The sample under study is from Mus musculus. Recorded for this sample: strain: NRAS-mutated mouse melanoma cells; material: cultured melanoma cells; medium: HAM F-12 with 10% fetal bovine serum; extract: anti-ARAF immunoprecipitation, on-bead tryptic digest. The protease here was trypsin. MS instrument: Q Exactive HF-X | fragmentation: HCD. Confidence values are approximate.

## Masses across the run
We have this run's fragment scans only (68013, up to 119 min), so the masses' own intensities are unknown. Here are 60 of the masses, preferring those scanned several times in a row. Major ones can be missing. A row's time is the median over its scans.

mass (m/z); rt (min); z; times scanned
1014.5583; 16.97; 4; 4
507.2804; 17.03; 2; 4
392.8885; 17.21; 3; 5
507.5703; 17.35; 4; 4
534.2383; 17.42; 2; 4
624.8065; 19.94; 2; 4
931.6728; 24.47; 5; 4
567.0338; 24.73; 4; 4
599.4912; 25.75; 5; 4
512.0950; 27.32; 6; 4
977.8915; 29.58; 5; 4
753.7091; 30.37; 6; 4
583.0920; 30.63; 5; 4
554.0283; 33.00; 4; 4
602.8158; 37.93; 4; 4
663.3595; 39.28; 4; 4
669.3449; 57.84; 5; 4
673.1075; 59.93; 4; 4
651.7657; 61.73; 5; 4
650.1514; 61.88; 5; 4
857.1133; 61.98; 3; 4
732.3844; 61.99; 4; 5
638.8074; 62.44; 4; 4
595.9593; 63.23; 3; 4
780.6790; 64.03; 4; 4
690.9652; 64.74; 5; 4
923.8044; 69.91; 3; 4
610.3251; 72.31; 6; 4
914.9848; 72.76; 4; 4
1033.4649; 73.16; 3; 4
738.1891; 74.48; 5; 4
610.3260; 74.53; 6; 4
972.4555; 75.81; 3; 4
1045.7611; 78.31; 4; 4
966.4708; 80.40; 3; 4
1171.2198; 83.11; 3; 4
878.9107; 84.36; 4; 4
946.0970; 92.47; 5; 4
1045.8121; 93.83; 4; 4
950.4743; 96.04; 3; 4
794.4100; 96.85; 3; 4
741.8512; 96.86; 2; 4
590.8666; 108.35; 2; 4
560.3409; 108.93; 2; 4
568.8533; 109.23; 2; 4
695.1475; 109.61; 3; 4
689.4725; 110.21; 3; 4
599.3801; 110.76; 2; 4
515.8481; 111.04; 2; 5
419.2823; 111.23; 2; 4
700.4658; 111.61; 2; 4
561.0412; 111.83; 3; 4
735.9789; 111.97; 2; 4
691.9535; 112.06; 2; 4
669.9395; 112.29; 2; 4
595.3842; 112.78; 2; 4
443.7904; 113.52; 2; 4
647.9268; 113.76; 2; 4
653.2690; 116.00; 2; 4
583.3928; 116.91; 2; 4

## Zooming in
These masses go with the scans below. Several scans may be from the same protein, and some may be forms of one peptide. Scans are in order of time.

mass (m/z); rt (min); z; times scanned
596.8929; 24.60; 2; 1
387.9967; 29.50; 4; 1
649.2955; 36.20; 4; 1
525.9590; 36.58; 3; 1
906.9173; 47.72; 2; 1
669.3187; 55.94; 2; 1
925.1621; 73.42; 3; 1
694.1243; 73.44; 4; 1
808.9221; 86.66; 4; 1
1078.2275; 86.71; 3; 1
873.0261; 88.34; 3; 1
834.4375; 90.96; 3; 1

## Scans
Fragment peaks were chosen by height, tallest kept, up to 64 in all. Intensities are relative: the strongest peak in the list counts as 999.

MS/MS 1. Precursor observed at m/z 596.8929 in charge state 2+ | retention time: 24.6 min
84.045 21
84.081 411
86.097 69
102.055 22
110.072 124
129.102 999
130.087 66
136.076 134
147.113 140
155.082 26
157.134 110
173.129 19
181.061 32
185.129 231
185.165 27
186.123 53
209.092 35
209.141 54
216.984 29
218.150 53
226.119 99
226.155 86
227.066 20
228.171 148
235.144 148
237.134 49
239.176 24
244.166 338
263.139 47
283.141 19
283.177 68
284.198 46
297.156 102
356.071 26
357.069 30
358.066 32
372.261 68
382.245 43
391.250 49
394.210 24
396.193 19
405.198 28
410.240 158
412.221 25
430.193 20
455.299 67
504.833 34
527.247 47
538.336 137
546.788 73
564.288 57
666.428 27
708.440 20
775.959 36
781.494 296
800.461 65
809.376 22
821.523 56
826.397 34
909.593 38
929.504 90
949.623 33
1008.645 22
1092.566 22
Labelled peaks: 147.113 is y1 +K, 244.166 is y2 +P, 372.261 is y3 +K, 781.494 is y7, 391.250 is y7++, 909.593 is y8 +K, 455.299 is y8++, 504.833 is y9++ +V, 185.129 is b2 +AL, 284.198 is b3 +V, 708.440 is b7, 821.523 is b8 +I, 949.623 is b9 +K, 129.102 is y1-H2O, 130.087 is y1-NH3, 226.155 is y2-H2O, 157.134 is a2, 297.156 is PQA internal, 410.240 is PQAI internal, 538.336 is PQAIK internal, 84.045 is immonium Q-NH3, 84.081 is immonium K-NH3, 86.097 is immonium L/I
Best candidate: ALVKPQAIKPK
Assignment confidence: almost certain, 99%
Other candidates: n/a

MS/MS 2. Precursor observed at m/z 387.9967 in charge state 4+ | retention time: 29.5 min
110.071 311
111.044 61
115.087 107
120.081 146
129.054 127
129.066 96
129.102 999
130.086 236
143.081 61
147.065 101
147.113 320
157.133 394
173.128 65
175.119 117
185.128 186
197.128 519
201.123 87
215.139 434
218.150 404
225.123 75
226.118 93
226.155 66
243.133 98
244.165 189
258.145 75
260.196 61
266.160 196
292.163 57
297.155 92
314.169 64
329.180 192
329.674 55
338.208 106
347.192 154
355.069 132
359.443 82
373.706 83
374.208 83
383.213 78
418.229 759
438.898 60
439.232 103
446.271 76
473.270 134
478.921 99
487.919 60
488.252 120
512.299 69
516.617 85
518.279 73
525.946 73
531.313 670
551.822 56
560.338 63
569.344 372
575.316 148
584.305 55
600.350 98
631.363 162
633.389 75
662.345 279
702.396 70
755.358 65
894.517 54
Relative to scan 1, the neutral mass is about 356.19 Da heavier. Recurring here: that scan's b2, y1 and y2. Moved by the same mass, divided by the ion's charge: scan 1's y7++ to 569.344 (y10++ here), y8++ to 633.389 (y11++ here).
Labelled peaks: 147.113 is y1 +K, 244.165 is y2 +P, 600.350 is y5 +PKM, 569.344 is y10++, 633.389 is y11++ +K, 185.128 is b2 +AL, 129.102 is y1-H2O, 130.086 is y1-NH3, 226.155 is y2-H2O, 512.299 is y9-NH3++, 157.133 is a2
Best candidate: ALVKPQAIKPKMPK
Assignment confidence: highly likely, 90%
Other candidates: n/a

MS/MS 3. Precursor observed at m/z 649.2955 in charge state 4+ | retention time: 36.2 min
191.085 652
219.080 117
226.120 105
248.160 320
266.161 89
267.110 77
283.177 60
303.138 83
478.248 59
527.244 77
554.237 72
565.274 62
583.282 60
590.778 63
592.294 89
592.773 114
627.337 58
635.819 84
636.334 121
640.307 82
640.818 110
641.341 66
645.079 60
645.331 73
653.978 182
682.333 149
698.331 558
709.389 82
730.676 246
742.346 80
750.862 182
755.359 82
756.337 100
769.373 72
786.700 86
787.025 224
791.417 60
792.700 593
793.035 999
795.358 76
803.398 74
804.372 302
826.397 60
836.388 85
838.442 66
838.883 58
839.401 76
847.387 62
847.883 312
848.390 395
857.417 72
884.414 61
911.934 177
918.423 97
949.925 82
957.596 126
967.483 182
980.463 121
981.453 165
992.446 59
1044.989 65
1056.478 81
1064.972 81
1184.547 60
Labelled peaks: 248.160 is y2 +TK, 478.248 is y4 +TE, 592.294 is y5 +N, 755.359 is y6 +Y, 918.423 is y7 +Y, 698.331 is y11++, 804.372 is y13++ +PD, 847.883 is y14++ +S, 911.934 is y15++ +K, 980.463 is y16++ +H, 653.978 is y16+++, 1044.989 is y17++ +E, 730.676 is y18+++ +T, 792.700 is y19+++ +W, 836.388 is y20+++ +M, 219.080 is b2 +SM, 838.883 is b14++, 795.358 is y13-H2O++, 191.085 is a2, 266.161 is HK internal, 267.110 is EH internal, 554.237 is WTEH internal, 793.035 is y19+++ 13C, 848.390 is y14++ 13C
Best candidate: SMWTEHKSPDGRTYYYNTETK
Assignment confidence: almost certain, 99%
Other candidates: n/a

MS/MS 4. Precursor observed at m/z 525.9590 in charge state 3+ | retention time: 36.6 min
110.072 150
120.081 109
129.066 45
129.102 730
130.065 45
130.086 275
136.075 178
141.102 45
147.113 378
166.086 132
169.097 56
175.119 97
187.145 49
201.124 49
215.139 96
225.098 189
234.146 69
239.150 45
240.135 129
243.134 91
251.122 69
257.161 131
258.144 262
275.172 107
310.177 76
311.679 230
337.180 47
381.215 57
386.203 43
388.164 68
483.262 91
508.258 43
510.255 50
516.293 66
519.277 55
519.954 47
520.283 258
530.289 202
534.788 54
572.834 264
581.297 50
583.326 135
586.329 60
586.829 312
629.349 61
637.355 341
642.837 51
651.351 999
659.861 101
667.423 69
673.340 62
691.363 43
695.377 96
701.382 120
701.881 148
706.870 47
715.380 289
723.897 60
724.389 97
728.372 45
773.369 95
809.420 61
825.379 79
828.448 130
Labelled peaks: 147.113 is y1 +K, 275.172 is y2 +Q, 691.363 is y6, 337.180 is b5++, 530.289 is b9++, 586.829 is b10++ +I, 651.351 is b11++ +E, 715.380 is b12++ +Q, 129.102 is y1-H2O, 130.086 is y1-NH3, 257.161 is y2-H2O, 258.144 is y2-NH3, 386.203 is y3-H2O, 701.382 is y12-H2O++, 642.837 is b11-NH3++, 706.870 is b12-NH3++, 519.954 is p-H2O+++, 520.283 is p-NH3+++, 201.124 is IS internal, 215.139 is IE-CO internal, 243.134 is IE internal, 701.881 is y12-H2O++ 13C
Best candidate: RSSWRVISSIEQK
Assignment confidence: almost certain, 99%
Other candidates: n/a

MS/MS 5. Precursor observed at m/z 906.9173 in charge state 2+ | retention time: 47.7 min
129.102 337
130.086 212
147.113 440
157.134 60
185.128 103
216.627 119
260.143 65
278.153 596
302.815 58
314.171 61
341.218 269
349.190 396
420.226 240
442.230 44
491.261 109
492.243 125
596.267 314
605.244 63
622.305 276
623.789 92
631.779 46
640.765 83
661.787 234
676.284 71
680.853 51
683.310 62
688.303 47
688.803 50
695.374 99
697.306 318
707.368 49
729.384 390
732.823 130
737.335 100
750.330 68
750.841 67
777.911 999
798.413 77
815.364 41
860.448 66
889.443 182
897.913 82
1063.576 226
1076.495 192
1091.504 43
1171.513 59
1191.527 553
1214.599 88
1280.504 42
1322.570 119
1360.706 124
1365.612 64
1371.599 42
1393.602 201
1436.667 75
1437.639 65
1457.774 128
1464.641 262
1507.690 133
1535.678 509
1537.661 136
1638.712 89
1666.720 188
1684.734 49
Labelled peaks: 147.113 is y1 +K, 278.153 is y2 +M, 349.190 is y3 +A, 420.226 is y4 +A, 491.261 is y5 +A, 622.305 is y6 +M, 737.335 is y7 +D, 1171.513 is y10 +RYD, 1371.599 is y12 +AE, 750.330 is y13++ +Q, 185.128 is b2 +LA, 314.171 is b3 +E, 442.230 is b4 +Q, 798.413 is b7 +AER, 1076.495 is b9 +YD, 1191.527 is b10 +D, 596.267 is b10++, 1322.570 is b11 +M, 661.787 is b11++, 1393.602 is b12 +A, 697.306 is b12++, 1464.641 is b13 +A, 732.823 is b13++, 1535.678 is b14 +A, 1666.720 is b15 +M, 129.102 is y1-H2O, 130.086 is y1-NH3, 260.143 is y2-H2O, 688.303 is b12-H2O++, 157.134 is a2, 1365.612 is a12, 1507.690 is a14, 897.913 is p-H2O++, 688.803 is b12-H2O++ 13C
Best candidate: LAEQAERYDDMAAAMK
Assignment confidence: almost certain, 99%
Other candidates: n/a

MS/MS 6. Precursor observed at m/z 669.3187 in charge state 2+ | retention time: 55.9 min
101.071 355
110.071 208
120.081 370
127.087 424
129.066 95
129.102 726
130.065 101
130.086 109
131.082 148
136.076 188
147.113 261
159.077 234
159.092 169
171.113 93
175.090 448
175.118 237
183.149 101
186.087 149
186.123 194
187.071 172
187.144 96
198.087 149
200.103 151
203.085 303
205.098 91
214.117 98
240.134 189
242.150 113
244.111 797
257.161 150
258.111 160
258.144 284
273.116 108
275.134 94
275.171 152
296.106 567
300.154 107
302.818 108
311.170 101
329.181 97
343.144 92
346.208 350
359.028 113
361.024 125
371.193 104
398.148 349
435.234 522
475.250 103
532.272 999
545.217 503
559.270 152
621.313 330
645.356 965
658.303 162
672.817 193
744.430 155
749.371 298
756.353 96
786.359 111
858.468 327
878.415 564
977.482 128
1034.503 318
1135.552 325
Labelled peaks: 175.118 is y1 +R, 435.234 is y3 +PY, 621.313 is y4 +W, 749.371 is y5 +Q, 878.415 is y6 +E, 977.482 is y7 +V, 1034.503 is y8 +G, 1135.552 is y9 +T, 203.085 is b2 +AM, 559.270 is y9-H2O++, 343.144 is b4-H2O, 175.090 is a2, 240.134 is TGV-H2O internal, 258.144 is TGV internal, 101.071 is immonium Q, 136.076 is immonium Y, 159.092 is immonium W
Best candidate: AMTGVEQWPYR
Assignment confidence: almost certain, 99%
Other candidates: n/a

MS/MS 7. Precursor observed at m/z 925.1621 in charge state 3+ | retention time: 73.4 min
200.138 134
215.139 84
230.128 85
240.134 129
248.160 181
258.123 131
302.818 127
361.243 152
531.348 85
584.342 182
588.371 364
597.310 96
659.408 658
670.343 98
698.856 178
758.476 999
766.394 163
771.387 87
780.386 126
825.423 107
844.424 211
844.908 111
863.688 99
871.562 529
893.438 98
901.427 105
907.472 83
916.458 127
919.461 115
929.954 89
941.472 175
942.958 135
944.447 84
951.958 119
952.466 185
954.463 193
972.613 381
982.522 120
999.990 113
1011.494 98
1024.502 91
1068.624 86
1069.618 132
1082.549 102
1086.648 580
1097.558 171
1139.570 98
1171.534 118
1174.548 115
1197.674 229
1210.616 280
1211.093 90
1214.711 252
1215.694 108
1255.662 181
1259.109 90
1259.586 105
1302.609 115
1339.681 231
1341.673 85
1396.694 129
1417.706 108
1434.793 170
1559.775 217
Labelled peaks: 248.160 is y2 +TK, 361.243 is y3 +I, 531.348 is y5 +GL, 588.371 is y6 +G, 659.408 is y7 +A, 758.476 is y8 +V, 871.562 is y9 +I, 972.613 is y10 +T, 1086.648 is y11 +N, 1214.711 is y12 +Q, 1434.793 is y14 +GY, 258.123 is b2 +WA, 982.522 is b8, 1097.558 is b9 +D, 1339.681 is b11 +LE, 670.343 is b11++, 1396.694 is b12 +G, 698.856 is b12++, 1559.775 is b13 +Y, 780.386 is b13++, 844.424 is b14++ +Q, 901.427 is b15++ +N, 951.958 is b16++ +T, 1068.624 is y11-H2O, 1069.618 is y11-NH3, 1197.674 is y12-NH3, 597.310 is b10-NH3++, 771.387 is b13-H2O++, 942.958 is b16-H2O++, 999.990 is b17-NH3++, 230.128 is a2, 200.138 is AK internal, 215.139 is TI internal, 952.466 is b16++ 13C
Best candidate: WAKPKELEDLEGYQNTIVAGGLITK
Assignment confidence: almost certain, 99%
Other candidates: n/a

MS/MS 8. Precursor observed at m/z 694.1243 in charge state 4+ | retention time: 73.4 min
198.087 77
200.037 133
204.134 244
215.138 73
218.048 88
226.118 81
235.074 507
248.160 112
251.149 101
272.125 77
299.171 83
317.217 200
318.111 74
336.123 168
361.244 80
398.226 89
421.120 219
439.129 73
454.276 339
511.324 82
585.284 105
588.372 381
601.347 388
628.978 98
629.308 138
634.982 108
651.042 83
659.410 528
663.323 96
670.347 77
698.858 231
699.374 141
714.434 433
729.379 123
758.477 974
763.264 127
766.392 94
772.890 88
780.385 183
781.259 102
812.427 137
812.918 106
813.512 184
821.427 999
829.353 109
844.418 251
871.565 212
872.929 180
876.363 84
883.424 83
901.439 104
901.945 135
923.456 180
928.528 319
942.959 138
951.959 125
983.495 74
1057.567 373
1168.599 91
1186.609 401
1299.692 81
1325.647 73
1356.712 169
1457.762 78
Same neutral mass as scan 7, at another charge and at about the same time. The peaks in common include scan 7's b15++, b16++, y2, y3, y6, y7, y8 and y9.
Labelled peaks: 248.160 is y2 +TK, 361.244 is y3 +I, 588.372 is y6 +GGL, 659.410 is y7 +A, 758.477 is y8 +V, 871.565 is y9 +I, 670.347 is b11++, 698.858 is b12++ +G, 780.385 is b13++ +Y, 844.418 is b14++ +Q, 901.439 is b15++ +N, 951.959 is b16++ +T, 634.982 is b16+++, 729.379 is b19+++ +IVA, 942.959 is b16-H2O++, 299.171 is AGGL internal, 901.945 is b15++ 13C
Best candidate: WAKPKELEDLEGYQNTIVAGGLITK
Assignment confidence: highly likely, 90%
Other candidates: n/a

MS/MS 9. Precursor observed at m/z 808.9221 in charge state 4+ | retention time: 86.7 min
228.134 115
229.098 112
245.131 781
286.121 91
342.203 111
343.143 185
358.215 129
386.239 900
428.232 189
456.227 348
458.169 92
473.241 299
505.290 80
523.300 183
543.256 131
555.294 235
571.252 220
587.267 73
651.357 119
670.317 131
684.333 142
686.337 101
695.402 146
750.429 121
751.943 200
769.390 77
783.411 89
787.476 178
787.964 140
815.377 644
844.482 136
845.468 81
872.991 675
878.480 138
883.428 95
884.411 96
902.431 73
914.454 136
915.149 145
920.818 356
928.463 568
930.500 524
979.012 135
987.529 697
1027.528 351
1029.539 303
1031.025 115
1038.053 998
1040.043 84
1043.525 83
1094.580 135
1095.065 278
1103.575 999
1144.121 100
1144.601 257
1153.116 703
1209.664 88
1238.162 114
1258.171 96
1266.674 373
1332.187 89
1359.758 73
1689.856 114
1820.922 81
Labelled peaks: 386.239 is y4, 523.300 is y5 +H, 651.357 is y6 +Q, 750.429 is y7 +V, 878.480 is y8 +Q, 695.402 is y12++, 751.943 is y13++ +I, 844.482 is y15++ +NA, 872.991 is y16++ +G, 930.500 is y17++ +D, 987.529 is y18++ +N, 1038.053 is y19++ +T, 1103.575 is y20++ +M, 1153.116 is y21++ +V, 1209.664 is y22++ +I, 1238.162 is y23++ +G, 1266.674 is y24++ +G, 1332.187 is y25++ +M, 920.818 is y26+++ +P, 245.131 is b2 +ML, 358.215 is b3 +L, 473.241 is b4 +D, 815.377 is b8, 928.463 is b9 +I, 1027.528 is b10 +V, 1029.539 is b29+++, 979.012 is y18-NH3++, 1094.580 is y20-H2O++, 1095.065 is y20-NH3++, 1144.121 is y21-H2O++, 1144.601 is y21-NH3++, 1258.171 is y24-NH3++, 228.134 is QV internal, 229.098 is PM internal, 286.121 is PMG internal, 342.203 is LLD internal, 343.143 is PMGG internal, 456.227 is PMGGI internal, 555.294 is PMGGIV internal
Best candidate: MLLDPMGGIVMTNDGNAILREIQVQHPAAK
Assignment confidence: almost certain, 99%
Other candidates: n/a

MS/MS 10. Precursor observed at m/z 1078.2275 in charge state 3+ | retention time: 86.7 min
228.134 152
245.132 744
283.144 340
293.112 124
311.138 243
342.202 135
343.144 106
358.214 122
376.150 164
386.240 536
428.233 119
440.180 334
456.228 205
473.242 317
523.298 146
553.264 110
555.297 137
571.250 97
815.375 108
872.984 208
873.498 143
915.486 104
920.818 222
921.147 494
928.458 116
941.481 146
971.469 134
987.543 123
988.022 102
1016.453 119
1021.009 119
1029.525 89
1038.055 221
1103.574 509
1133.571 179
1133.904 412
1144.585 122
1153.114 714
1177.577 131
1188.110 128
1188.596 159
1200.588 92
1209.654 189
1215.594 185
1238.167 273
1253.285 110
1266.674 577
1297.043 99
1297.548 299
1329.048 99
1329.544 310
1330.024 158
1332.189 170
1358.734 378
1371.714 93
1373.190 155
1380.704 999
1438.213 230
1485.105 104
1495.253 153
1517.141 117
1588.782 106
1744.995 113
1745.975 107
Same neutral mass as scan 9, at another charge and at about the same time. The peaks in common include scan 9's y18++, y19++, y20++, y21++, y22++, y23++, y24++ and y25++.
Labelled peaks: 386.240 is y4, 523.298 is y5 +H, 1744.995 is y16, 872.984 is y16++, 987.543 is y18++ +ND, 1038.055 is y19++ +T, 1103.574 is y20++ +M, 1153.114 is y21++ +V, 1209.654 is y22++ +I, 1238.167 is y23++ +G, 1266.674 is y24++ +G, 1332.189 is y25++ +M, 1380.704 is y26++ +P, 1438.213 is y27++ +D, 245.132 is b2 +ML, 358.214 is b3 +L, 473.242 is b4 +D, 815.375 is b8, 928.458 is b9 +I, 1029.525 is y19-NH3++, 1144.585 is y21-NH3++, 1371.714 is y26-H2O++, 228.134 is QV internal, 342.202 is LLD internal, 343.144 is PMGG internal, 456.228 is PMGGI internal, 555.297 is PMGGIV internal
Best candidate: MLLDPMGGIVMTNDGNAILREIQVQHPAAK
Assignment confidence: highly likely, 90%
Other candidates: n/a

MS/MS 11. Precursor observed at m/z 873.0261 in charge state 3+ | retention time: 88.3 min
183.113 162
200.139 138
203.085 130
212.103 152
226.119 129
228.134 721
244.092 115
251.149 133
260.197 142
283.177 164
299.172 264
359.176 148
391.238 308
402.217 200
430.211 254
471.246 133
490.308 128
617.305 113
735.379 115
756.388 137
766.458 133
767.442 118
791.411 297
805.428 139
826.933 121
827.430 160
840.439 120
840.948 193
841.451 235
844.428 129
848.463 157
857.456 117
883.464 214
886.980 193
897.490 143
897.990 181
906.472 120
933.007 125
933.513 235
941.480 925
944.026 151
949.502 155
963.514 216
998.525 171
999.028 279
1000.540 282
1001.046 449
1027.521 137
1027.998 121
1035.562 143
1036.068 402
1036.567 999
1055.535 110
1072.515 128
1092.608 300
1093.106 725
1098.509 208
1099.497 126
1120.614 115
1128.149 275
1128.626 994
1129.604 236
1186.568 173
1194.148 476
Labelled peaks: nothing assigned
Best candidate: unknown
Several fragments fit a peptide of similar m/z: AGVMALANLLQIQRHDDYLVMLK, 3+, precursor 871.47. Ions: 228.134 is b3, 260.197 is y2, 359.176 is b4, 391.238 is y3, 430.211 is b5, 490.308 is y4, 766.458 is y6

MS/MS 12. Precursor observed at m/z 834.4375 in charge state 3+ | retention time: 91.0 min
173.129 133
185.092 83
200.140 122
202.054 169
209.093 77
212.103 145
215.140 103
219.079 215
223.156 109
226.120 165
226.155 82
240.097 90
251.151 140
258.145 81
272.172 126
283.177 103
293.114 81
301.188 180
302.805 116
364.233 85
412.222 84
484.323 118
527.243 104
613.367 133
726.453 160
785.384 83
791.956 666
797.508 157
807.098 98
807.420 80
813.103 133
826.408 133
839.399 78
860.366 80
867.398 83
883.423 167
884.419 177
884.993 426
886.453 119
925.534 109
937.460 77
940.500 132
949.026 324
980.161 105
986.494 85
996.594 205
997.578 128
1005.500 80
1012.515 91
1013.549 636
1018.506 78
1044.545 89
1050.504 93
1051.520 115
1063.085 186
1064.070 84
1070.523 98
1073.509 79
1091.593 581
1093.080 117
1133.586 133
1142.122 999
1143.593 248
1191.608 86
Labelled peaks: 272.172 is y2 +PR, 484.323 is y4 +VI, 613.367 is y5 +E, 726.453 is y6 +L, 925.534 is y8 +QA, 996.594 is y9 +A, 791.956 is y14++, 884.993 is y15++ +W, 949.026 is y16++ +Q, 1013.549 is y17++ +E, 1063.085 is y18++ +V, 1091.593 is y19++ +G, 1142.122 is y20++ +T, 219.079 is b2 +AM[Oxidation], 940.500 is y16-NH3++, 1133.586 is y20-NH3++, 412.222 is b5-CH4SO, 1050.504 is b19-NH3++, 813.103 is p-CH4SO+++, 258.145 is TGV internal
Best candidate: AM[Oxidation]TGVEQWPYRAVAQALEVIPR
Assignment confidence: almost certain, 99%
Other candidates: n/a

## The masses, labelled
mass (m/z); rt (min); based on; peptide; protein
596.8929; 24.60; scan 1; ALVKPQAIKPK; Rpl29
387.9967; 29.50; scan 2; ALVKPQAIKPKMPK; Rpl29
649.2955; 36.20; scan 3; SMWTEHKSPDGRTYYYNTETK; Prpf40a
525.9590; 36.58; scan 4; RSSWRVISSIEQK; Ywhag (or a close relative)
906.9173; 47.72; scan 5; LAEQAERYDDMAAAMK; Ywhag (or a close relative)
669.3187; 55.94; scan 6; AMTGVEQWPYR; Cct3
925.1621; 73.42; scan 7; WAKPKELEDLEGYQNTIVAGGLITK; Prpf40a
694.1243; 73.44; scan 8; WAKPKELEDLEGYQNTIVAGGLITK; Prpf40a
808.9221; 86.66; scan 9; MLLDPMGGIVMTNDGNAILREIQVQHPAAK; Cct3
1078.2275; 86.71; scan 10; MLLDPMGGIVMTNDGNAILREIQVQHPAAK; Cct3
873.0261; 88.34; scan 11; unassigned; -
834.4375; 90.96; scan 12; AM[Oxidation]TGVEQWPYRAVAQALEVIPR; Cct3

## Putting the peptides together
- Scans 1 and 2: 2 peptides of Large ribosomal subunit protein eL29 (Rpl29, P47915). These scans cover residues 74-87 of its 160 residues.
- Scans 3, 7 and 8: 2 peptides of Pre-mRNA-processing factor 40 homolog A (Prpf40a, Q9R1C7). These scans cover residues 144-164 and 209-233 of its 953 residues.
- Scans 4 and 5: 2 peptides of 14-3-3 protein gamma (Ywhag, P61982). These scans cover residues 13-28 and 57-69 of its 247 residues. Each could also come from a close relative.
- Scans 6, 9, 10 and 12: 3 peptides of T-complex protein 1 subunit gamma (Cct3, P80318). These scans cover residues 49-78 and 428-449 of its 545 residues.